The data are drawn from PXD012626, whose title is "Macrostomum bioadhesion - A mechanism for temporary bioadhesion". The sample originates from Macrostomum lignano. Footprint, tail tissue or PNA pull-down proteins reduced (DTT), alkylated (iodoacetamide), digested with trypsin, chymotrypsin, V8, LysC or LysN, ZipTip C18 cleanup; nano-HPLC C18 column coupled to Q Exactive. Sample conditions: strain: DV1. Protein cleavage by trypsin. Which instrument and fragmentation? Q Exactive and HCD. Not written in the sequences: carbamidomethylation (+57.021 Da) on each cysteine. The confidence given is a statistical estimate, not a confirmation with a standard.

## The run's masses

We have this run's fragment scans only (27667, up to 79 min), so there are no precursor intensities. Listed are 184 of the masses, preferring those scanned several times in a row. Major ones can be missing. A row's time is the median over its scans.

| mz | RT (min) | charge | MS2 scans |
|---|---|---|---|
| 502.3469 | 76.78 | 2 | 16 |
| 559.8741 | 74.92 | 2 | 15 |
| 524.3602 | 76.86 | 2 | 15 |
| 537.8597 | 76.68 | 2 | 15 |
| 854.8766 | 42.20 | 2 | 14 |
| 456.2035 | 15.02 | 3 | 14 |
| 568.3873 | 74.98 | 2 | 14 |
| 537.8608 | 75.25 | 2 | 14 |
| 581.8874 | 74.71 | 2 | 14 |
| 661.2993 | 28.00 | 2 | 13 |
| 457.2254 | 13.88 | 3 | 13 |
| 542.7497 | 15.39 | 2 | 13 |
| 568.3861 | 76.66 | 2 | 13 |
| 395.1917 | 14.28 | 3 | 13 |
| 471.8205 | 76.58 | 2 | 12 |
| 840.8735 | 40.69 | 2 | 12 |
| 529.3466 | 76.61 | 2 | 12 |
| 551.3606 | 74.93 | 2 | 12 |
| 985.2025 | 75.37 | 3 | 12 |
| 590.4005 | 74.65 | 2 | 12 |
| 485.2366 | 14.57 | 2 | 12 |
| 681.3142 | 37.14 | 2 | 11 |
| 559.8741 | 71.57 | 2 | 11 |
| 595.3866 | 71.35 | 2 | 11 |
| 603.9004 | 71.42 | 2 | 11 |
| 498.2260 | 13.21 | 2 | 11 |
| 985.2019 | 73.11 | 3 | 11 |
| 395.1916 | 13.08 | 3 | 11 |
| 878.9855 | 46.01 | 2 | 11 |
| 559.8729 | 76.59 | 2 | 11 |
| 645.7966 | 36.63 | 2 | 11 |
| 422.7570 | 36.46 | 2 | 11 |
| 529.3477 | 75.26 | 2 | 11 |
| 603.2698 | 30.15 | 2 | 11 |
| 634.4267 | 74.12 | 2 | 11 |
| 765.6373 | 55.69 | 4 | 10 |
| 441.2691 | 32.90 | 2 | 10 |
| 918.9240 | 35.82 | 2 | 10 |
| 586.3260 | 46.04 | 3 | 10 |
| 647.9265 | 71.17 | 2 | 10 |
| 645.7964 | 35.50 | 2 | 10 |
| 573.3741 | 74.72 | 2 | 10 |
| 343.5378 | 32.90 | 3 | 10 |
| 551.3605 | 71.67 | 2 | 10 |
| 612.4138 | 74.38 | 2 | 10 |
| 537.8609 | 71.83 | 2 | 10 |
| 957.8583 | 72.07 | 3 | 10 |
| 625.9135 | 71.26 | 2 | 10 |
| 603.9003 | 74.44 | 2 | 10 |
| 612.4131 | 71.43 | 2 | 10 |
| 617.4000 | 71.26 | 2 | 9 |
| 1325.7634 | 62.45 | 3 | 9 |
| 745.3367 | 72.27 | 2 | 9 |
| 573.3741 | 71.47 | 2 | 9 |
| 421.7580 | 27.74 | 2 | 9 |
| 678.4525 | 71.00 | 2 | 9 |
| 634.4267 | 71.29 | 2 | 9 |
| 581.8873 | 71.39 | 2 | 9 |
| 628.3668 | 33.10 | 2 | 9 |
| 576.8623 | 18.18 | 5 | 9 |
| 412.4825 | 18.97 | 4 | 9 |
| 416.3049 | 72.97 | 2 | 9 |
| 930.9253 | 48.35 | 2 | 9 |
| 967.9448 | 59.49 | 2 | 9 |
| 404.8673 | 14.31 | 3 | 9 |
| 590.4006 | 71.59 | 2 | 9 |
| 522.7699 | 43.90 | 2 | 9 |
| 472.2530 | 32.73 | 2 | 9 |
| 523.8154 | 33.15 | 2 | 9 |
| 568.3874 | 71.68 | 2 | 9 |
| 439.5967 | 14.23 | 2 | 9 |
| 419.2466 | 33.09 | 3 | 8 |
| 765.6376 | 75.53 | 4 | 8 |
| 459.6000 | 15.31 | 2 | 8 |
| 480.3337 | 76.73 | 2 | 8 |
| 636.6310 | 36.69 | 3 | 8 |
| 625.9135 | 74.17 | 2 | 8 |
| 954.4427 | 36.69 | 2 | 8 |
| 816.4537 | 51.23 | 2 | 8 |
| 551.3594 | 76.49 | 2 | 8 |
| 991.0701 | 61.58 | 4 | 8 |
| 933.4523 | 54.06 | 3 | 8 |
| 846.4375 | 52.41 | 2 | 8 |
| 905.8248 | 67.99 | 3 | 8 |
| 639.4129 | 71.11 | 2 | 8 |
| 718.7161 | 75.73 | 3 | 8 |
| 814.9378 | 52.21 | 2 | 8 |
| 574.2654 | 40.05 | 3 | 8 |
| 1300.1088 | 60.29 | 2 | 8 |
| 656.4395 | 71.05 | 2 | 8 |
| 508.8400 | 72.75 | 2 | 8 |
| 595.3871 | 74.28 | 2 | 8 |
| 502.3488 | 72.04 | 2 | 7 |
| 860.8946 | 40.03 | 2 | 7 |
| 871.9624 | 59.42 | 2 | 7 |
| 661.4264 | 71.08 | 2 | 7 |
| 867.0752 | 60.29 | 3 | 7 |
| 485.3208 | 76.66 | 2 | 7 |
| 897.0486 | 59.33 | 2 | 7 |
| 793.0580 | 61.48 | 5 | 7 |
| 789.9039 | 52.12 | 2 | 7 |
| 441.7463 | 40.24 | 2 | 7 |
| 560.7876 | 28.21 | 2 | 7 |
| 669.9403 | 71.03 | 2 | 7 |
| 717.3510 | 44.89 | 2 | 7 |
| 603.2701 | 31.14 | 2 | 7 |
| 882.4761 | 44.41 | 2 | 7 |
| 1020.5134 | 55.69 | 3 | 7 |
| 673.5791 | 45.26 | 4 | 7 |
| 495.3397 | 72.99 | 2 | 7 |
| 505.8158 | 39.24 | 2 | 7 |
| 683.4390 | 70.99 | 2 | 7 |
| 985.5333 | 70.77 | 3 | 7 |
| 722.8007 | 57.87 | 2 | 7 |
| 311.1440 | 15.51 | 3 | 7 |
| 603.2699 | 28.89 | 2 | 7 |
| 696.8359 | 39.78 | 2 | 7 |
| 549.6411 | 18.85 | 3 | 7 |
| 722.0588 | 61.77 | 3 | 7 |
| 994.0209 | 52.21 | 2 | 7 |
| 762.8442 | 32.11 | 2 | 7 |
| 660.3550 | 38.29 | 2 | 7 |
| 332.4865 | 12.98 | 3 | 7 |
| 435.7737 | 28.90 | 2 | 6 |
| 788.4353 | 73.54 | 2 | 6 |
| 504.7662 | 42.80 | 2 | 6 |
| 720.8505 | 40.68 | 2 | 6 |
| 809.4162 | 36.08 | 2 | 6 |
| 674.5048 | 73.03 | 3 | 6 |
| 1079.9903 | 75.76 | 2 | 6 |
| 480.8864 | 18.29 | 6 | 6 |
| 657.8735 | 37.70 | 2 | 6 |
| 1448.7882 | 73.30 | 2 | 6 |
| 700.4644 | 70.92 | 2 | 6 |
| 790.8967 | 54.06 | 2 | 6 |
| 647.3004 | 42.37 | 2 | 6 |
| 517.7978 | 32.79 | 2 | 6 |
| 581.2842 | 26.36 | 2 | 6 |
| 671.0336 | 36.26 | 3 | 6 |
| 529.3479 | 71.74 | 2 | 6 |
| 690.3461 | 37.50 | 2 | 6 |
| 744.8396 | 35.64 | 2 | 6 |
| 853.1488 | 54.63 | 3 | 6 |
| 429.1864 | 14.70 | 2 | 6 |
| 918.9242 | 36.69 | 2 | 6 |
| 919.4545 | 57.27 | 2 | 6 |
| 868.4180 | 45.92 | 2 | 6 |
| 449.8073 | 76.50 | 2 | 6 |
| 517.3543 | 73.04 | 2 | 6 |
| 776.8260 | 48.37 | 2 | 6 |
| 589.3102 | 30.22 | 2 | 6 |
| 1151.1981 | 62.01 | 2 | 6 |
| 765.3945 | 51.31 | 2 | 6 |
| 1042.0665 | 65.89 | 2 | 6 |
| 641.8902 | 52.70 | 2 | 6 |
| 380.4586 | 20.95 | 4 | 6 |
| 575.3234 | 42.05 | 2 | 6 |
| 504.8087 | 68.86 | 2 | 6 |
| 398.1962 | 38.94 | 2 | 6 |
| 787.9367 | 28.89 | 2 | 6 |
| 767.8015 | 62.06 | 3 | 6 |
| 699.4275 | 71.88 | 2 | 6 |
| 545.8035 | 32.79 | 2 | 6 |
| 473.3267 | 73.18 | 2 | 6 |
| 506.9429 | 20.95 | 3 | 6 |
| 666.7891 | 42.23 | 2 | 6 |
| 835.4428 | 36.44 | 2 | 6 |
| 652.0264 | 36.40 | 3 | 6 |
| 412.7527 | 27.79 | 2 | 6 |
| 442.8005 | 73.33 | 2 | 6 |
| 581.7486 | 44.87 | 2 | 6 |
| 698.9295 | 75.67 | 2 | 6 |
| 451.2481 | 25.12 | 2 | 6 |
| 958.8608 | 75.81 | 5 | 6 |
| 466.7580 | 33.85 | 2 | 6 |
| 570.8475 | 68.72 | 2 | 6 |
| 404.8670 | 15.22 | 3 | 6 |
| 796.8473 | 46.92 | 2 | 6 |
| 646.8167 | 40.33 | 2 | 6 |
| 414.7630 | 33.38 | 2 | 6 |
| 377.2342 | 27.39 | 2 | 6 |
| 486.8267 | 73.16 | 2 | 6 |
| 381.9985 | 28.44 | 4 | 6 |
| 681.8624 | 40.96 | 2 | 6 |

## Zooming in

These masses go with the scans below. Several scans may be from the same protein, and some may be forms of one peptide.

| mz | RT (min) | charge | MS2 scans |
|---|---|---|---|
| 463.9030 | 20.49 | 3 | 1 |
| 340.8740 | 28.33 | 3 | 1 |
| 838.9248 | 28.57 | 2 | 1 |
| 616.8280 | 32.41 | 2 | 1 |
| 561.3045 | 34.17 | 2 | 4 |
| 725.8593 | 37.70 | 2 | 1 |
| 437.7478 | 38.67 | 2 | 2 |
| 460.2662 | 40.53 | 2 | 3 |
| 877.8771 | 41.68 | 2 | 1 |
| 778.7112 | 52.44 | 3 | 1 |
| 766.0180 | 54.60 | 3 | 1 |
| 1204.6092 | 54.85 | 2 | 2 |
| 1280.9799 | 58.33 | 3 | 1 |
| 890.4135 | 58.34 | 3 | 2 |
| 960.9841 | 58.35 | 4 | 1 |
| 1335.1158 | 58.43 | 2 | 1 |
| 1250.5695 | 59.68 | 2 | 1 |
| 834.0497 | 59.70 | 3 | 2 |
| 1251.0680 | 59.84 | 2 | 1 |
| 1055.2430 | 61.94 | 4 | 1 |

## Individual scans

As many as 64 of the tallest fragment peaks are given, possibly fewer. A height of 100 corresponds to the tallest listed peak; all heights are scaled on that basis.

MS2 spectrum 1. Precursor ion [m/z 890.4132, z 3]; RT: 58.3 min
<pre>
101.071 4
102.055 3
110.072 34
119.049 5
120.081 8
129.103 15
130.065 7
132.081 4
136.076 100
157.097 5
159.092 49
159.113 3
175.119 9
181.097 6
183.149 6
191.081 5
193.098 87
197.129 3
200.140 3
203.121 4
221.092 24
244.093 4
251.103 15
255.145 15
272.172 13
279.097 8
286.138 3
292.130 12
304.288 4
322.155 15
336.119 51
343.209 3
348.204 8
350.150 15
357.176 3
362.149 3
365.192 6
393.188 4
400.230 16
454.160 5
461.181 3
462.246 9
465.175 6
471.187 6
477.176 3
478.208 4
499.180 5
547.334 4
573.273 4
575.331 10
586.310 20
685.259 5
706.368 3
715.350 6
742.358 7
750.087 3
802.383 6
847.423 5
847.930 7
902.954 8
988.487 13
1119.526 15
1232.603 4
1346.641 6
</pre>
Match: GYDYWYQPLHNIMVSSEWGAPR
How sure: 99%
Also possible: n/a
Protein: Methanethiol oxidase (A0A1I8HDK9)
Explained peaks:
101.071: imm Q
102.055: imm E
110.072: imm H
136.076: imm Y
159.092: imm W
175.119: y1
193.098: a2
221.092: b2
251.103: int YD-CO
255.145: y2-NH3
272.172: y2
279.097: int YD
292.130: int YQ
322.155: int YW-CO
336.119: b3
343.209: y3
348.204: int PLH
350.150: int YW
365.192: int LHN
393.188: y7-NH3^2+
400.230: y4
462.246: int PLHN
465.175: int DYW
471.187: a4
478.208: int WYQ
499.180: b4
575.331: int PLHNI
586.310: y5
685.259: b5
706.368: int PLHNIM
715.350: y6
742.358: y13^2+
802.383: y7
847.423: y15^2+
847.930: y15^2+ iso1
902.954: y16-NH3^2+
988.487: y9
1119.526: y10
1232.603: y11
1346.641: y12

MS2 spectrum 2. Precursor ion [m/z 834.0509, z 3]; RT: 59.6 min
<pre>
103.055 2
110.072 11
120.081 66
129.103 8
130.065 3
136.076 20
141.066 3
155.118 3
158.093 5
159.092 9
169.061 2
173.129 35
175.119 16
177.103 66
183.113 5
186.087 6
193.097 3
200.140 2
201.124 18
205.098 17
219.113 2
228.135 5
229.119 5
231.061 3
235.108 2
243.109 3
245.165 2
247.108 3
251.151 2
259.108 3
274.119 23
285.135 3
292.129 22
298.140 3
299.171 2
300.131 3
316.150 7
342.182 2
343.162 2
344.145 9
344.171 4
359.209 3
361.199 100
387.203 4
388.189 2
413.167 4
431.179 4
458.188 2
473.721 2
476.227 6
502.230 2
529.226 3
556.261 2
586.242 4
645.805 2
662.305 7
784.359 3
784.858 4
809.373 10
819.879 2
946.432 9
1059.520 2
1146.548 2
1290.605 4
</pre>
Match: GFSLDDLNAGGYGSSLHFWDWR
How sure: 99%
Also possible: n/a
Protein: Methanethiol oxidase (A0A1I8HDK9)
Explained peaks:
110.072: imm H
120.081: imm F
136.076: imm Y
158.093: y1-NH3
159.092: imm W
173.129: int SL-CO
175.119: y1
177.103: a2
183.113: int SL-H2O
186.087: int NA
200.140: int LN-CO
201.124: int SL
205.098: b2
228.135: int LN
229.119: int LD
231.061: int DD
235.108: int FS
243.109: int NAG
251.151: int LH
274.119: b3-H2O
285.135: int HF
292.129: b3
298.140: int SLD-H2O
299.171: int LNA
300.131: int NAGG
316.150: int SLD
343.162: int DLN
344.145: int LDD
344.171: y2-NH3
361.199: y2
387.203: b4-H2O
431.179: int SLDD
458.188: int DDLN
473.721: y6^2+
476.227: y3
502.230: b5-H2O
586.242: int HFWD
645.805: y10^2+
662.305: y4
784.359: y13^2+
784.858: y13^2+ iso1
809.373: y5
819.879: y14^2+
946.432: y6
1059.520: y7
1146.548: y8
1290.605: y10

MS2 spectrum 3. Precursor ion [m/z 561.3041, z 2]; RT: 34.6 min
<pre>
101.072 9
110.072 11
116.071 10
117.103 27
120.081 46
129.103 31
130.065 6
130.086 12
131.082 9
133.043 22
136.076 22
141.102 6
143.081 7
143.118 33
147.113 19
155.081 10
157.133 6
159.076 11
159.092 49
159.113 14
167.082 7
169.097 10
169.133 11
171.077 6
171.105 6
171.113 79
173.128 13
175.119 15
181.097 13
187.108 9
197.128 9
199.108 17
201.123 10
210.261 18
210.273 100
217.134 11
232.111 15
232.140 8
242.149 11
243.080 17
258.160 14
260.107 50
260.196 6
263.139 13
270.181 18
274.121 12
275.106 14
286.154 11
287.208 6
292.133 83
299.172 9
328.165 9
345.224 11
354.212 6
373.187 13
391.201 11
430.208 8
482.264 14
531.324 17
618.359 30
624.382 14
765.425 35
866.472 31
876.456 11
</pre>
Match: ASPTFSSVIGR
How sure: 90%
Also possible: n/a
Protein: Methanethiol oxidase (A0A1I8HDK9)
Explained peaks:
120.081: imm F
131.082: a2
159.076: b2
175.119: y1
232.140: y2
345.224: y3
482.264: y9^2+
531.324: y5
618.359: y6
765.425: y7
866.472: y8

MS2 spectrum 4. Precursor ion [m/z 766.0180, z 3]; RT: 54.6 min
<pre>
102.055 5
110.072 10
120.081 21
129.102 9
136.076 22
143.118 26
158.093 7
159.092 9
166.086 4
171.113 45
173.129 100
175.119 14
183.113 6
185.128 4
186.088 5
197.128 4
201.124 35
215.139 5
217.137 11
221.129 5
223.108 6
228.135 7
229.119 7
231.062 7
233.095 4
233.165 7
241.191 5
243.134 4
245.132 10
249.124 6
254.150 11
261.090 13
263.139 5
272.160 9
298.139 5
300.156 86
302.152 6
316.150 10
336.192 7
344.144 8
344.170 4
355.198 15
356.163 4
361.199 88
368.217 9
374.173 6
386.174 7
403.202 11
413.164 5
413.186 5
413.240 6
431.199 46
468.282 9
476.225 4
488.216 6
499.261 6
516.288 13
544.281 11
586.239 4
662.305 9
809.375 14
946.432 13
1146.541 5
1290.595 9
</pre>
Against scan 2, this peptide measures about 204.10 Da lighter. Recurring here: scan 2's y1, y2, y3, y4, y5, y6, y8 and y10.
Match: SLDDLNAGGYGSSLHFWDWR
How sure: 99%
Also possible: n/a
Protein: Methanethiol oxidase (A0A1I8HDK9)
Explained peaks:
110.072: imm H
120.081: imm F
136.076: imm Y
158.093: y1-NH3
159.092: imm W
173.129: a2
175.119: y1
183.113: b2-H2O
186.088: int NA
201.124: b2
228.135: int LN
229.119: int LD
231.062: int DD
298.139: b3-H2O
316.150: b3
344.144: int LDD
344.170: y2-NH3
361.199: y2
413.164: b4-H2O
476.225: y3
586.239: int HFWD
662.305: y4
809.375: y5
946.432: y6
1146.541: y8
1290.595: y10

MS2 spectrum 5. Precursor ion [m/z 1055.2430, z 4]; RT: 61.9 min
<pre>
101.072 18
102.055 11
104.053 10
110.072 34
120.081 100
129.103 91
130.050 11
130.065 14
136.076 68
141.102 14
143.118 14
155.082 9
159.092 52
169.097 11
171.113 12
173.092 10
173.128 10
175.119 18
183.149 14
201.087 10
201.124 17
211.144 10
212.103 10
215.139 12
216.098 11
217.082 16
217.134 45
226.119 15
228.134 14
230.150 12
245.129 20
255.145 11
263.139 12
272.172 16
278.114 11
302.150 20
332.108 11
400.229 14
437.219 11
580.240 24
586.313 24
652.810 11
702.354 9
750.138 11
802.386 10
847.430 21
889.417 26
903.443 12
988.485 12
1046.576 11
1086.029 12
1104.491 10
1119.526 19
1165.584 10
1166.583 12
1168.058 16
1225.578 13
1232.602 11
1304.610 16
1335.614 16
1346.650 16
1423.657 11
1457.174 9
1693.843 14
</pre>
Match: TKGTWQAESDVTPFGYDYWYQPLHNIMVSSEWGAPR selected as M+1
How sure: 90%
Also possible: n/a
Protein: Methanethiol oxidase (A0A1I8HDK9)
Explained peaks:
101.072: imm Q
102.055: imm E
104.053: imm M
110.072: imm H
120.081: imm F
136.076: imm Y
141.102: int AP-CO
159.092: imm W
169.097: int AP
173.092: int AE-CO
173.128: int VT-CO
175.119: y1
183.149: int PL-CO
201.087: int AE
201.124: int VT
211.144: int PL
217.082: int ES
217.134: int PF-CO
226.119: int QP
228.134: int NI
230.150: b2
245.129: int PF
255.145: y2-NH3
272.172: y2
302.150: int PFG
332.108: int ESD
400.229: y4
580.240: int PFGYD
586.313: y5
652.810: b12^2+
702.354: b6
802.386: y7
847.430: y15^2+
889.417: y8
988.485: y9
1086.029: y18^2+
1104.491: b10
1119.526: y10
1232.602: y11
1304.610: b12
1346.650: y12
1457.174: y24^2+
1693.843: y15

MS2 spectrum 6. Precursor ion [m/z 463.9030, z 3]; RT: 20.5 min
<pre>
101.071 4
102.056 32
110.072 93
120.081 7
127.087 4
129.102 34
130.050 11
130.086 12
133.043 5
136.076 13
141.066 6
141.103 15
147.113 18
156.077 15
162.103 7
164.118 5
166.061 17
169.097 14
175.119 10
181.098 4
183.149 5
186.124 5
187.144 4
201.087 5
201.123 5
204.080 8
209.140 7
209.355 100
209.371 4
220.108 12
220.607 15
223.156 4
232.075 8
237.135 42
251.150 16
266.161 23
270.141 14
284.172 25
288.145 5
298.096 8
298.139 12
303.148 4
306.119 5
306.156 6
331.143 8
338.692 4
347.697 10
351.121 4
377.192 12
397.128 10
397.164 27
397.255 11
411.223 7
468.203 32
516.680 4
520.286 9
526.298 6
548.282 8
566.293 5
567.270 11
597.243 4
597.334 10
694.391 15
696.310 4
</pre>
Match: VHCAVEPAELHK
How sure: 99%
Also possible: n/a
Protein: Methanethiol oxidase (A0A1I8HDK9)
Explained peaks:
102.056: imm E
110.072: imm H
129.102: y1-H2O
130.086: y1-NH3
133.043: imm C(cam)
147.113: y1
209.140: a2
237.135: b2
266.161: y2-H2O
284.172: y2
298.139: int EPA
331.143: int CAV
338.692: y6-H2O^2+
347.697: y6^2+
397.164: b3
397.255: y3
411.223: int PAEL
468.203: b4
526.298: y4
548.282: int PAELH
567.270: b5
597.334: y5
694.391: y6
696.310: b6

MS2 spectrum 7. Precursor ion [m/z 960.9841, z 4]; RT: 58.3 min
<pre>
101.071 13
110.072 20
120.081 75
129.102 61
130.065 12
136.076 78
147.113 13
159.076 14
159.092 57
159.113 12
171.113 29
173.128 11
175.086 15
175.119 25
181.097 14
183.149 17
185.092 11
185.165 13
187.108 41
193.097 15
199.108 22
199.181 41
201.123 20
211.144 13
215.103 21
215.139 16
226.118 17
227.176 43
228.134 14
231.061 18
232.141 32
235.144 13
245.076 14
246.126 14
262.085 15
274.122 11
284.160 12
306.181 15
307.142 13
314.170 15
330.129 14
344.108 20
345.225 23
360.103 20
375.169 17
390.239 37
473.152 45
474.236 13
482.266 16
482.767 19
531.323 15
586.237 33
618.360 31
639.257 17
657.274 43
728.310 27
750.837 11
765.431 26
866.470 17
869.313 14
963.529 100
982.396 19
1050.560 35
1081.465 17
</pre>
Match: LLYVTCIVPDGNRPDYLSVVDVDDASPTFSSVIGR selected as M+1
How sure: 85%
Also possible: n/a
Protein: Methanethiol oxidase (A0A1I8HDK9)
Explained peaks:
120.081: imm F
136.076: imm Y
175.119: y1
199.181: a2
227.176: b2
232.141: y2
314.170: int VVD
330.129: int DVD
345.225: y3
375.169: int TCI
390.239: b3
474.236: int VTCI
482.266: y9^2+
482.767: y9^2+ iso1
531.323: y5
618.360: y6
765.431: y7
866.470: y8
963.529: y9
1050.560: y10

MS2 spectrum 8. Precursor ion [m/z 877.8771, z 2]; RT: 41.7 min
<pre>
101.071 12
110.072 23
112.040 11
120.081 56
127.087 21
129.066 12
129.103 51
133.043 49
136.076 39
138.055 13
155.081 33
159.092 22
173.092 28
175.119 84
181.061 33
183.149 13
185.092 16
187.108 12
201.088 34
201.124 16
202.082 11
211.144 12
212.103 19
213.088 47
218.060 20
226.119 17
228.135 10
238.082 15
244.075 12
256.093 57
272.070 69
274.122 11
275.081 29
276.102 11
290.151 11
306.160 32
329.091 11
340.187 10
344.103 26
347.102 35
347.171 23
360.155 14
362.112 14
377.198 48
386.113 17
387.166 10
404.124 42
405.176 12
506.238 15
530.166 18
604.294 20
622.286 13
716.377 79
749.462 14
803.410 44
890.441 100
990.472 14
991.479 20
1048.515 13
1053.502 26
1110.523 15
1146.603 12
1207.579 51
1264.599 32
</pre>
Match: [Acetyl]-SCGGSGPGYSSPLEAMR
How sure: 99%
Also possible: n/a
Protein: Methanethiol oxidase (A0A1I8HDK9)
Explained peaks:
127.087: int GP-CO
133.043: imm C(cam)
136.076: imm Y
155.081: int GP
173.092: int EA-CO
175.119: y1
183.149: int PL-CO
185.092: int SP
201.088: int EA
202.082: int GGS
211.144: int PL
212.103: int GPG
218.060: int CG
272.070: b2-H2O
275.081: int CGG
306.160: y2
329.091: b3-H2O
340.187: int PLE
347.102: b3
362.112: int CGGS
377.198: y3
386.113: b4-H2O
404.124: b4
405.176: int PGYS
506.238: y4
530.166: b6-H2O
604.294: y11^2+
716.377: y6
803.410: y7
890.441: y8
1053.502: y9
1110.523: y10
1207.579: y11
1264.599: y12

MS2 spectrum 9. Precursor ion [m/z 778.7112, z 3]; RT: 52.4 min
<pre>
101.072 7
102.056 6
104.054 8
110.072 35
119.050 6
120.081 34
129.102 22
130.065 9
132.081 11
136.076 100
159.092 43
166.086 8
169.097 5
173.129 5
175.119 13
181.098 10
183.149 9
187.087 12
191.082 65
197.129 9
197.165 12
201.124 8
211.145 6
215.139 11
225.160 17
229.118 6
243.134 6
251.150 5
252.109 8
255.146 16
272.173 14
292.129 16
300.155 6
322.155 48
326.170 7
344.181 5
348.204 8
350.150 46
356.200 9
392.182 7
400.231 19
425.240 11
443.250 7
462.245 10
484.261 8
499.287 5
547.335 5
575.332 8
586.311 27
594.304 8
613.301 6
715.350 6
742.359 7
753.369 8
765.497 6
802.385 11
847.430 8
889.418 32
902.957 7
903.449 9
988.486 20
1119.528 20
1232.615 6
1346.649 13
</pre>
Relative to scan 1, the neutral mass is about 335.11 Da lighter. The peaks in common include that scan's y4, y5, y6, y7, y10, y11, y13^2+ and y15^2+. Shifted by that mass: that scan's b5 to 350.150 (b2 here).
Match: YWYQPLHNIMVSSEWGAPR
How sure: 99%
Also possible: n/a
Protein: Methanethiol oxidase (A0A1I8HDK9)
Explained peaks:
101.072: imm Q
102.056: imm E
104.054: imm M
110.072: imm H
136.076: imm Y
159.092: imm W
169.097: int AP
175.119: y1
183.149: int PL-CO
211.145: int PL
251.150: int LH
252.109: int HN
255.146: y2-NH3
272.173: y2
292.129: int YQ
322.155: a2
348.204: int PLH
350.150: b2
400.231: y4
462.245: int PLHN
575.332: int PLHNI
586.311: y5
715.350: y6
742.359: y13^2+
802.385: y7
847.430: y15^2+
889.418: y8
1119.528: y10
1232.615: y11
1346.649: b10

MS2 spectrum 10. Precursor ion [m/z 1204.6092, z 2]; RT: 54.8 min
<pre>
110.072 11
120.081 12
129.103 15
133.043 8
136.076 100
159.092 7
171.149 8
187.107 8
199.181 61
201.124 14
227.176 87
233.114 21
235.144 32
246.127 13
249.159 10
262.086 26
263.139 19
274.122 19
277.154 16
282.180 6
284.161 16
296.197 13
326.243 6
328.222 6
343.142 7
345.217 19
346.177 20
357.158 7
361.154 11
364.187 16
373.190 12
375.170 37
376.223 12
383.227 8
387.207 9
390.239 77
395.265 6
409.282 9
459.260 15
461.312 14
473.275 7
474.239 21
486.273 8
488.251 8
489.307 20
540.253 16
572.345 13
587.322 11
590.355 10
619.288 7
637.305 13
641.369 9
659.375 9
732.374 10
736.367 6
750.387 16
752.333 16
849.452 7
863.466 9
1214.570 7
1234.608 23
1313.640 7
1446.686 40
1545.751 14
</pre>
Match: LLYVTCIVPDGNRPDYLSVVD
How sure: 90%
Also possible: n/a
Protein: Methanethiol oxidase (A0A1I8HDK9)
Explained peaks:
133.043: imm C(cam)
136.076: imm Y
187.107: int SV
199.181: a2
201.124: int VT
227.176: b2
233.114: y2
235.144: int YV-CO
246.127: int CI-CO
249.159: int LY-CO
262.086: int TC
263.139: int YV
274.122: int CI
277.154: int LY
343.142: int VTC-H2O
346.177: int YVT-H2O
357.158: int TCI-H2O
361.154: int VTC
364.187: int YVT
373.190: int CIV
375.170: int TCI
376.223: int LYV
390.239: b3
461.312: a4
474.239: int VTCI
489.307: b4
540.253: int PDGNR
572.345: b5-H2O
590.355: b5
637.305: int PDGNRP
732.374: b6-H2O
750.387: b6
863.466: b7
1234.608: y11
1446.686: y13
1545.751: y14

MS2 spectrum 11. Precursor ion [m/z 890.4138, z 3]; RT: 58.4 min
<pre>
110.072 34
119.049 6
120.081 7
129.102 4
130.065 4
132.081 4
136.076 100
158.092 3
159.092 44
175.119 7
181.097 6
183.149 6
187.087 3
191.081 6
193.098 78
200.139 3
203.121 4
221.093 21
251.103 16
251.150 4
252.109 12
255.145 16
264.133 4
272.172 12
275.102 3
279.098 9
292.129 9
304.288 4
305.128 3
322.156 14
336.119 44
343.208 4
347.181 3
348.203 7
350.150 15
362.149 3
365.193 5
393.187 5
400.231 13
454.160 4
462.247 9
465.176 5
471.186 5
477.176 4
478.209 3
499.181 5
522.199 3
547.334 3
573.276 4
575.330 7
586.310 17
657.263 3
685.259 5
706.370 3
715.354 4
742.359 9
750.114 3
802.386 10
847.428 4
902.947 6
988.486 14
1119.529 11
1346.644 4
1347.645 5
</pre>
The same precursor as scan 1 and at about the same time. The peaks in common include that scan's y5, y6, y7, y9, y10, y12, y13^2+ and y15^2+.
Match: GYDYWYQPLHNIMVSSEWGAPR
How sure: 99%
Also possible: n/a
Protein: Methanethiol oxidase (A0A1I8HDK9)
Explained peaks:
110.072: imm H
136.076: imm Y
158.092: y1-NH3
159.092: imm W
175.119: y1
193.098: a2
221.093: b2
251.103: int YD-CO
251.150: int LH
252.109: int HN
255.145: y2-NH3
264.133: int YQ-CO
272.172: y2
279.098: int YD
292.129: int YQ
322.156: int YW-CO
336.119: b3
343.208: y3
348.203: int PLH
350.150: int YW
365.193: int LHN
393.187: y7-NH3^2+
400.231: y4
462.247: int PLHN
465.176: int DYW
471.186: a4
478.209: int WYQ
499.181: b4
575.330: int PLHNI
586.310: y5
657.263: a5
685.259: b5
706.370: int PLHNIM
715.354: y6
742.359: y13^2+
802.386: y7
847.428: y15^2+
902.947: y16-NH3^2+
988.486: y9
1119.529: y10
1346.644: y12
1347.645: y12 iso1

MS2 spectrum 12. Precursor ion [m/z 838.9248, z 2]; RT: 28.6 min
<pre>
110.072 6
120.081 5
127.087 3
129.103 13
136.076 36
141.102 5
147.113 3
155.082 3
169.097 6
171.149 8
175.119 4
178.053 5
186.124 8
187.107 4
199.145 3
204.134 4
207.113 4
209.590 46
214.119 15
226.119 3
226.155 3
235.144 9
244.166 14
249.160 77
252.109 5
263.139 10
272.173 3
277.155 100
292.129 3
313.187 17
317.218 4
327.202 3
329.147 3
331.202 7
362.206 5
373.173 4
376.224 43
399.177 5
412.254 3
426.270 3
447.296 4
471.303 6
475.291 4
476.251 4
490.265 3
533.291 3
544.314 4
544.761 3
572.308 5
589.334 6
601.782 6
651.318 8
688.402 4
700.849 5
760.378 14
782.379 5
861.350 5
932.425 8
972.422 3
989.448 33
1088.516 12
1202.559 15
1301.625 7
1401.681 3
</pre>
Match: IYVVNVGGDCERAPK
How sure: 99%
Also possible: n/a
Protein: Methanethiol oxidase (A0A1I8HDK9)
Explained peaks:
129.103: y1-H2O
136.076: imm Y
141.102: int AP-CO
147.113: y1
169.097: int AP
171.149: int VV-CO
186.124: int VN-CO
199.145: int VV
214.119: int VN
226.155: y2-H2O
235.144: int YV-CO
244.166: y2
249.160: a2
263.139: int YV
277.155: b2
313.187: int VVN
329.147: int VGGD
362.206: int YVV
376.224: b3
412.254: int VVNV
447.296: a4
471.303: y4
475.291: b4
476.251: int YVVN
544.761: y10^2+
572.308: b5-NH3
589.334: b5
601.782: y11^2+
651.318: y12^2+
688.402: b6
700.849: y13^2+
760.378: y6
782.379: y14^2+
932.425: y8
972.422: y9-NH3
989.448: y9
1088.516: y10
1202.559: y11
1301.625: y12

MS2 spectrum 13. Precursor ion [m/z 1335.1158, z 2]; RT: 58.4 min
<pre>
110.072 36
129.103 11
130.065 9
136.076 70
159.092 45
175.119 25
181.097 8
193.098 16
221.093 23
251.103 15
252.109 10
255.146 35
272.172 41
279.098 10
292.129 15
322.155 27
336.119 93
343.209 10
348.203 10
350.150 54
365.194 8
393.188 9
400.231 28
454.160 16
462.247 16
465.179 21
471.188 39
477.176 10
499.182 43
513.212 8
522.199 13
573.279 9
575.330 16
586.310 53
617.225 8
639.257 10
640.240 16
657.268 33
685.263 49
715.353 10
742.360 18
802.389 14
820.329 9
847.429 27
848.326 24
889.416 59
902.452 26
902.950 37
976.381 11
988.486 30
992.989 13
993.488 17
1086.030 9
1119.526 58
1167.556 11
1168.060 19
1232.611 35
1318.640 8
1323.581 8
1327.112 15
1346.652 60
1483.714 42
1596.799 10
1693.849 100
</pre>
Same neutral mass as scan 1, in a different charge state and at about the same time. Shared peaks include scan 1's y6, y7, y9, y10, y11, y12, y13^2+ and y15^2+.
Match: GYDYWYQPLHNIMVSSEWGAPR
How sure: 99%
Also possible: n/a
Protein: Methanethiol oxidase (A0A1I8HDK9)
Explained peaks:
110.072: imm H
136.076: imm Y
159.092: imm W
175.119: y1
193.098: a2
221.093: b2
251.103: int YD-CO
252.109: int HN
255.146: y2-NH3
272.172: y2
279.098: int YD
292.129: int YQ
322.155: int YW-CO
336.119: b3
343.209: y3
348.203: int PLH
350.150: int YW
365.194: int LHN
400.231: y4
462.247: int PLHN
465.179: int DYW
471.188: a4
499.182: b4
513.212: int YWY
575.330: int PLHNI
586.310: y5
657.268: a5
685.263: b5
715.353: y6
742.360: y13^2+
802.389: y7
820.329: a6
847.429: y15^2+
848.326: b6
889.416: y8
902.452: y16-H2O^2+
902.950: y16-NH3^2+
976.381: b7
988.486: y9
992.989: y17^2+
993.488: y17^2+ iso1
1086.030: y18^2+
1119.526: y10
1167.556: y19^2+
1168.060: y19^2+ iso1
1232.611: y11
1323.581: b10
1346.652: y12
1483.714: y13
1596.799: y14
1693.849: y15

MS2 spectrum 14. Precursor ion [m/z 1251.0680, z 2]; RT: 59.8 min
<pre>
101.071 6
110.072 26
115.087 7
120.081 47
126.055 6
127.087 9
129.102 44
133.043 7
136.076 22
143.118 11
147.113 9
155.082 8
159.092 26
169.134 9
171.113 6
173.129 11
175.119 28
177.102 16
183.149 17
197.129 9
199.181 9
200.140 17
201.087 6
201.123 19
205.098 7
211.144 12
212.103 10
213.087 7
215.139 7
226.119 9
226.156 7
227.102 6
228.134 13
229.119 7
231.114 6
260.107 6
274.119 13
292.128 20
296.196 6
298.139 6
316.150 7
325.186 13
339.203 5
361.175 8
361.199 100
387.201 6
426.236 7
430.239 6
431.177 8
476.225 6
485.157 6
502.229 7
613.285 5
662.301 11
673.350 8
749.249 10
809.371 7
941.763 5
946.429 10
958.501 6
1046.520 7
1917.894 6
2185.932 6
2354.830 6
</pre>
Match: GFSLDDLNAGGYGSSLHFWDWR selected as M+1
How sure: 85%
Also possible: n/a
Protein: Methanethiol oxidase (A0A1I8HDK9)
Explained peaks:
110.072: imm H
120.081: imm F
136.076: imm Y
159.092: imm W
173.129: int SL-CO
175.119: y1
177.102: a2
200.140: int LN-CO
201.123: int SL
205.098: b2
228.134: int LN
229.119: int LD
274.119: b3-H2O
292.128: b3
298.139: int SLD-H2O
316.150: int SLD
361.199: y2
387.201: b4-H2O
431.177: int SLDD
476.225: y3
502.229: b5-H2O
662.301: y4
809.371: y5
946.429: y6

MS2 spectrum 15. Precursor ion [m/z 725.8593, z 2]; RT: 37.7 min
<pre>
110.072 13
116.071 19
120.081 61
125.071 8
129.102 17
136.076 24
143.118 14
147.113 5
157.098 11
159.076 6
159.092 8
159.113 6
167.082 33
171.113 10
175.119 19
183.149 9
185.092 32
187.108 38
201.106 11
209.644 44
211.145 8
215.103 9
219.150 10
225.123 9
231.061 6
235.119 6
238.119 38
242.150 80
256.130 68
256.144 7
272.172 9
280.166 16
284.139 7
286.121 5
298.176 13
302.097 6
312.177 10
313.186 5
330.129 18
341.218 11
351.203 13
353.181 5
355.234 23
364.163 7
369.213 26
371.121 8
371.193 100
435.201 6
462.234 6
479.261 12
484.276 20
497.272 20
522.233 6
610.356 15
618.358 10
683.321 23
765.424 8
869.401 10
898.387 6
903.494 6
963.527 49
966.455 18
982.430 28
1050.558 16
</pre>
Relative to scan 3, the neutral mass is about 329.11 Da heavier. The peaks in common include that scan's y1, y6 and y7.
Match: VDDASPTFSSVIGR
How sure: 85%
Also possible: n/a
Protein: Methanethiol oxidase (A0A1I8HDK9)
Explained peaks:
120.081: imm F
175.119: y1
187.108: a2
215.103: b2
330.129: b3
618.358: y6
765.424: y7
963.527: y9
1050.558: y10

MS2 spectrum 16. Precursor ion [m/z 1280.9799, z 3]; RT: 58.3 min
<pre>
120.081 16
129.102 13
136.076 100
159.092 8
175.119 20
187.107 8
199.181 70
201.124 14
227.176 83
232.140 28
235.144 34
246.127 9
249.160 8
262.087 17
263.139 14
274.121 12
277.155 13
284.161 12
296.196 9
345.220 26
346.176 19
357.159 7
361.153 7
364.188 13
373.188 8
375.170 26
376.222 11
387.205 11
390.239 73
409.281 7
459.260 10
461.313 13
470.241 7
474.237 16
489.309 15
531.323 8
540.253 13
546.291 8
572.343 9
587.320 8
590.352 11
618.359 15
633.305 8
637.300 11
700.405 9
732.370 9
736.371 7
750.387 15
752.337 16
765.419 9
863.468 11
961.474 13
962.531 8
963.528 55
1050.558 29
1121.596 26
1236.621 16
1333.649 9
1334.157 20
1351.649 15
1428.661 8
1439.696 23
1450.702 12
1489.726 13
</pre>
Match: LLYVTCIVPDGNRPDYLSVVDVDDASPTFSSVIGR selected as M+1
How sure: 98%
Also possible: n/a
Protein: Methanethiol oxidase (A0A1I8HDK9)
Explained peaks:
120.081: imm F
136.076: imm Y
175.119: y1
187.107: int SV
199.181: a2
201.124: int VT
227.176: b2
232.140: y2
235.144: int YV-CO
246.127: int CI-CO
249.160: int LY-CO
262.087: int TC
263.139: int YV
274.121: int CI
277.155: int LY
345.220: y3
346.176: int PTF
357.159: int TCI-H2O
361.153: int VTC
364.188: int YVT
373.188: int CIV
375.170: int TCI
376.222: int LYV
390.239: b3
461.313: a4
470.241: int CIVP
474.237: int VTCI
489.309: b4
531.323: y5
540.253: int PDGNR
572.343: b5-H2O
590.352: b5
618.359: y6
637.300: int PDGNRP
732.370: b6-H2O
750.387: b6
765.419: y7
863.468: b7
962.531: b8
963.528: y9
1050.558: y10
1121.596: y11
1236.621: y12
1333.649: y25^2+
1334.157: y25^2+ iso1
1351.649: y13
1439.696: y27^2+
1450.702: y14

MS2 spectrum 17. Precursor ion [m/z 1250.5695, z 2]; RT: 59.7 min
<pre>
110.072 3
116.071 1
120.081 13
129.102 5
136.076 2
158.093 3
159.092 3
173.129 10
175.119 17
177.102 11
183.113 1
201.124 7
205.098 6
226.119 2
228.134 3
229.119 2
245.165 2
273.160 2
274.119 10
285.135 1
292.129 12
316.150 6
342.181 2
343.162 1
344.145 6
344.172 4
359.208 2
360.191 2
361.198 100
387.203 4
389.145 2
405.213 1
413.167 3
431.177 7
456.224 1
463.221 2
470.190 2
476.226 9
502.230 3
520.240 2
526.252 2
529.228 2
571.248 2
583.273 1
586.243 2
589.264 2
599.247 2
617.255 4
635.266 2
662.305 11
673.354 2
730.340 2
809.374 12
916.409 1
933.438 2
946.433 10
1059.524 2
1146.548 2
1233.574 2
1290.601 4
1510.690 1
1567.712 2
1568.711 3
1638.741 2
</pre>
The same neutral mass as scan 2, in a different charge state and at about the same time. Recurring here: scan 2's y2, y3, y4, y5, y6, y7, y8 and y10.
Match: GFSLDDLNAGGYGSSLHFWDWR
How sure: 99%
Also possible: n/a
Protein: Methanethiol oxidase (A0A1I8HDK9)
Explained peaks:
110.072: imm H
120.081: imm F
136.076: imm Y
158.093: y1-NH3
159.092: imm W
173.129: int SL-CO
175.119: y1
177.102: a2
183.113: int SL-H2O
201.124: int SL
205.098: b2
228.134: int LN
229.119: int LD
274.119: b3-H2O
285.135: int HF
292.129: b3
316.150: int SLD
343.162: int DLN
344.145: int LDD
344.172: y2-NH3
361.198: y2
387.203: b4-H2O
405.213: b4
431.177: int SLDD
463.221: int FSLD
476.226: y3
502.230: b5-H2O
520.240: b5
586.243: int HFWD
617.255: b6-H2O
635.266: b6
662.305: y4
730.340: b7-H2O
809.374: y5
916.409: b9-NH3
933.438: b9
946.433: y6
1059.524: y7
1146.548: y8
1233.574: y9
1290.601: y10
1510.690: y12
1567.712: y13
1568.711: y13 iso1
1638.741: y14

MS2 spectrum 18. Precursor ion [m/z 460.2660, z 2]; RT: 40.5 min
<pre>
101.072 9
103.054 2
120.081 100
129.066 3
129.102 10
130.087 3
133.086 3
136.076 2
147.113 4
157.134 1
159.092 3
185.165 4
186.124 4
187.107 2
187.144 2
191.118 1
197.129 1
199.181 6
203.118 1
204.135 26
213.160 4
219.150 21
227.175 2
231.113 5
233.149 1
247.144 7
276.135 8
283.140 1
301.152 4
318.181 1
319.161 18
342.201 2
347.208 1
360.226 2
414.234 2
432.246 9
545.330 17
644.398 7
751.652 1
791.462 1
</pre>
Match: GAFVLLDGK
How sure: 99%
Also possible: n/a
Protein: Methanethiol oxidase (A0A1I8HDK9)
Explained peaks:
101.072: a2
120.081: imm F
129.066: b2
129.102: y1-H2O
130.087: y1-NH3
147.113: y1
185.165: int VL-CO
186.124: y2-H2O
187.107: y2-NH3
199.181: int LL-CO
204.135: y2
213.160: int VL
219.150: int FV-CO
227.175: int LL
247.144: int FV
276.135: b3
301.152: y3-H2O
318.181: int AFV
319.161: y3
342.201: int LLD
360.226: int FVL
414.234: y4-H2O
432.246: y4
545.330: y5
644.398: y6
791.462: y7

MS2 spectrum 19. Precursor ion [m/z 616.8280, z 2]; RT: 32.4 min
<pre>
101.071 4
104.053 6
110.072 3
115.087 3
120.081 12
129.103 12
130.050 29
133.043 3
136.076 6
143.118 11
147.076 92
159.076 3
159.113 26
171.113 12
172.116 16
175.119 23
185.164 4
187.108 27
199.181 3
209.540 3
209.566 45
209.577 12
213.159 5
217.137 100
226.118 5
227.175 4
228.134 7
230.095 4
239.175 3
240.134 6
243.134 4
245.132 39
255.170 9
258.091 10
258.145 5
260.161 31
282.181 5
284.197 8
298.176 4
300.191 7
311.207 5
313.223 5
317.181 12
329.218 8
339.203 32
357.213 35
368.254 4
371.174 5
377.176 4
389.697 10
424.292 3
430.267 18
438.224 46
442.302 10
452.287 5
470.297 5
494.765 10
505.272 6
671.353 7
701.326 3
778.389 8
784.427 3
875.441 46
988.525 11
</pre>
Match: MILPCLKSDR
How sure: 90%
Also possible: n/a
Protein: Methanethiol oxidase (A0A1I8HDK9)
Explained peaks:
104.053: imm M
133.043: imm C(cam)
175.119: y1
217.137: a2
245.132: b2
311.207: int LKS-H2O
329.218: int LKS
371.174: int LPC
377.176: y3
389.697: y6^2+
438.224: y7^2+
494.765: y8^2+
505.272: y4
701.326: int PCLKSD
778.389: y6
875.441: y7
988.525: y8

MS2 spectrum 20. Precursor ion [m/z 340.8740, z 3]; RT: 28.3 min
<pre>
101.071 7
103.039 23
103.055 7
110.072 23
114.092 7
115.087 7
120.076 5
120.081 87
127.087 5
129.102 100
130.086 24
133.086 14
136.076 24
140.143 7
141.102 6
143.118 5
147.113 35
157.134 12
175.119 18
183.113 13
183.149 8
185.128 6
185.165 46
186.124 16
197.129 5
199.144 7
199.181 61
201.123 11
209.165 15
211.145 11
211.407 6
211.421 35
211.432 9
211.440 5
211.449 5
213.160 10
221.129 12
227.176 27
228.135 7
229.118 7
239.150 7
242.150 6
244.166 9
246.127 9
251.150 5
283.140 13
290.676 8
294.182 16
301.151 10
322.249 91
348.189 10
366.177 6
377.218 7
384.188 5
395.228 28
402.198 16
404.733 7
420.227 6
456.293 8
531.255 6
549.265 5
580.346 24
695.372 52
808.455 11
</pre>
Match: VLLDGKTFK
How sure: 99%
Also possible: n/a
Protein: Methanethiol oxidase (A0A1I8HDK9)
Explained peaks:
120.081: imm F
129.102: y1-H2O
130.086: y1-NH3
147.113: y1
185.165: a2
213.160: b2
290.676: y5^2+
294.182: y2
301.151: int DGK
348.189: y6^2+
377.218: y3-H2O
395.228: y3
402.198: int DGKT
404.733: y7^2+
580.346: y5
695.372: y6
808.455: y7

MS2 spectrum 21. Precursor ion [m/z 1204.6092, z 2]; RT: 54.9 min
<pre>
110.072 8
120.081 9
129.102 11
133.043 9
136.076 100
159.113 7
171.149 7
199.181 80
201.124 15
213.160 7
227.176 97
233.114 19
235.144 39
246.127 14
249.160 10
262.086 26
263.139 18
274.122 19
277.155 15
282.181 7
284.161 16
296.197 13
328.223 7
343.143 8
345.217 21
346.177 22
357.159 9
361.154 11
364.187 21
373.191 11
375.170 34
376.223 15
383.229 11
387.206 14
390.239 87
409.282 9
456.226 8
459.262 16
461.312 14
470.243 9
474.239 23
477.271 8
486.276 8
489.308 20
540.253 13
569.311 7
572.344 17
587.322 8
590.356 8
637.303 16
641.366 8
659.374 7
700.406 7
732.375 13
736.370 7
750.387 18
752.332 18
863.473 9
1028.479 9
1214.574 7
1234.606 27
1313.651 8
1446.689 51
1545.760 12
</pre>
The same precursor as scan 10 and at about the same time. Shared peaks include scan 10's b4, b5, b6, b7, y2, y11, y13 and y14.
Match: LLYVTCIVPDGNRPDYLSVVD
How sure: 90%
Also possible: n/a
Protein: Methanethiol oxidase (A0A1I8HDK9)
Explained peaks:
133.043: imm C(cam)
136.076: imm Y
199.181: a2
201.124: int VT
213.160: int IV
227.176: b2
233.114: y2
235.144: int YV-CO
246.127: int CI-CO
249.160: int LY-CO
262.086: int TC
263.139: int YV
274.122: int CI
277.155: int LY
343.143: int VTC-H2O
346.177: int YVT-H2O
357.159: int TCI-H2O
361.154: int VTC
364.187: int YVT
373.191: int CIV
375.170: int TCI
376.223: int LYV
390.239: b3
461.312: a4
470.243: int CIVP
474.239: int VTCI
477.271: int LYVT
489.308: b4
540.253: int PDGNR
572.344: b5-H2O
590.356: b5
637.303: int PDGNRP
732.375: b6-H2O
750.387: b6
863.473: b7
1234.606: y11
1446.689: y13
1545.760: y14

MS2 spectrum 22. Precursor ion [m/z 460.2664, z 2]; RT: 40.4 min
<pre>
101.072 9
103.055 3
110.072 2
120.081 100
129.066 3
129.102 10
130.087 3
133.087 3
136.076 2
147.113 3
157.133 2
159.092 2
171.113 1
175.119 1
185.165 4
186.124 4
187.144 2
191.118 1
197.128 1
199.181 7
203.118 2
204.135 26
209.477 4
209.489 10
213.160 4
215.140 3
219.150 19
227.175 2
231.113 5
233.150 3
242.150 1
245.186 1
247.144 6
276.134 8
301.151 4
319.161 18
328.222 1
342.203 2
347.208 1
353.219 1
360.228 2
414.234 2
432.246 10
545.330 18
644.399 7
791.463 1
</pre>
Same precursor as scan 18 and at about the same time. The peaks in common include scan 18's b3, y1, y2, y3, y4, y5, y6 and y7.
Match: GAFVLLDGK
How sure: 99%
Also possible: n/a
Protein: Methanethiol oxidase (A0A1I8HDK9)
Explained peaks:
101.072: a2
120.081: imm F
129.066: b2
129.102: y1-H2O
130.087: y1-NH3
147.113: y1
185.165: int VL-CO
186.124: y2-H2O
199.181: int LL-CO
204.135: y2
213.160: int VL
219.150: int FV-CO
227.175: int LL
247.144: int FV
276.134: b3
301.151: y3-H2O
319.161: y3
342.203: int LLD
360.228: int FVL
414.234: y4-H2O
432.246: y4
545.330: y5
644.399: y6
791.463: y7

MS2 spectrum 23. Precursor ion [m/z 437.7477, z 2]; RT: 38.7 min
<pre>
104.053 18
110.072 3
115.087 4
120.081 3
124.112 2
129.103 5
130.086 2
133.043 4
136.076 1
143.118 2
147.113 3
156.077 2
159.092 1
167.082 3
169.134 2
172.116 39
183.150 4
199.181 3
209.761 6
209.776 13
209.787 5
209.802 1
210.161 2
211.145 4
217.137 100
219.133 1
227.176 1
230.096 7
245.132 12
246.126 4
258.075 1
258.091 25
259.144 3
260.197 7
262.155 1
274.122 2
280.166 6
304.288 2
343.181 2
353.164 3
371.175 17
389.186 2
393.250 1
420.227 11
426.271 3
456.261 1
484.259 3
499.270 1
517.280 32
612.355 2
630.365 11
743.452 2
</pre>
Compared with scan 19, the neutral mass is about 358.16 Da lighter. Shared peaks include that scan's b2. Moved by the same mass, divided by the ion's charge: that scan's y4 to 147.113 (y1 here), y6 to 420.227 (y3 here), y7 to 517.280 (y4 here), y7^2+ to 259.144 (y4^2+ here), y8 to 630.365 (y5 here).
Match: MILPCLK
How sure: 99%
Also possible: n/a
Protein: Methanethiol oxidase (A0A1I8HDK9)
Explained peaks:
104.053: imm M
129.103: y1-H2O
130.086: y1-NH3
133.043: imm C(cam)
147.113: y1
183.150: int LP-CO
199.181: int IL-CO
211.145: int LP
217.137: a2
227.176: int IL
230.096: int PC-CO
245.132: b2
246.126: int CL-CO
258.091: int PC
259.144: y4^2+
260.197: y2
274.122: int CL
371.175: int LPC
420.227: y3
484.259: int ILPC
499.270: y4-H2O
517.280: y4
630.365: y5
743.452: y6

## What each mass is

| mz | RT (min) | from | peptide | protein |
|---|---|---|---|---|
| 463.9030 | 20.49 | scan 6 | VHCAVEPAELHK | Methanethiol oxidase (A0A1I8HDK9) |
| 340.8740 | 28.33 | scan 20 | VLLDGKTFK | Methanethiol oxidase (A0A1I8HDK9) |
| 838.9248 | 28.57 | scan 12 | IYVVNVGGDCERAPK | Methanethiol oxidase (A0A1I8HDK9) |
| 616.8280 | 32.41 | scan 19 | MILPCLKSDR | Methanethiol oxidase (A0A1I8HDK9) |
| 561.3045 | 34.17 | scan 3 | ASPTFSSVIGR | Methanethiol oxidase (A0A1I8HDK9) |
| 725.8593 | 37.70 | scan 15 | VDDASPTFSSVIGR | Methanethiol oxidase (A0A1I8HDK9) |
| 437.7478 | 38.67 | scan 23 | MILPCLK | Methanethiol oxidase (A0A1I8HDK9) |
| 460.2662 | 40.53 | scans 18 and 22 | GAFVLLDGK | Methanethiol oxidase (A0A1I8HDK9) |
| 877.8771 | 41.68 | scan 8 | [Acetyl]-SCGGSGPGYSSPLEAMR | Methanethiol oxidase (A0A1I8HDK9) |
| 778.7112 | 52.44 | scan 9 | YWYQPLHNIMVSSEWGAPR | Methanethiol oxidase (A0A1I8HDK9) |
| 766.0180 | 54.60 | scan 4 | SLDDLNAGGYGSSLHFWDWR | Methanethiol oxidase (A0A1I8HDK9) |
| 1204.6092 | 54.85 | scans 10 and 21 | LLYVTCIVPDGNRPDYLSVVD | Methanethiol oxidase (A0A1I8HDK9) |
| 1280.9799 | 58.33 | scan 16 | LLYVTCIVPDGNRPDYLSVVDVDDASPTFSSVIGR selected as M+1 | Methanethiol oxidase (A0A1I8HDK9) |
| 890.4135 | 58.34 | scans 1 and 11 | GYDYWYQPLHNIMVSSEWGAPR | Methanethiol oxidase (A0A1I8HDK9) |
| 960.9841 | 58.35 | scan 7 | LLYVTCIVPDGNRPDYLSVVDVDDASPTFSSVIGR selected as M+1 | Methanethiol oxidase (A0A1I8HDK9) |
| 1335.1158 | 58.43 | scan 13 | GYDYWYQPLHNIMVSSEWGAPR | Methanethiol oxidase (A0A1I8HDK9) |
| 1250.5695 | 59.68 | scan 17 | GFSLDDLNAGGYGSSLHFWDWR | Methanethiol oxidase (A0A1I8HDK9) |
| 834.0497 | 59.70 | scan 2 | GFSLDDLNAGGYGSSLHFWDWR | Methanethiol oxidase (A0A1I8HDK9) |
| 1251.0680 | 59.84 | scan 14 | GFSLDDLNAGGYGSSLHFWDWR selected as M+1 | Methanethiol oxidase (A0A1I8HDK9) |
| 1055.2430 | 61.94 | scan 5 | TKGTWQAESDVTPFGYDYWYQPLHNIMVSSEWGAPR selected as M+1 | Methanethiol oxidase (A0A1I8HDK9) |

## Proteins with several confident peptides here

- Scans 1, 2, 3, 4, 5, 6, 7, 8, 9, 10, 11, 12, 13, 14, 15, 16, 17, 18, 19, 20, 21, 22 and 23: 16 peptides of Methanethiol oxidase (A0A1I8HDK9). These scans cover residues 2-18, 25-59, 91-127, 158-205 and 210-231 of its 474 residues.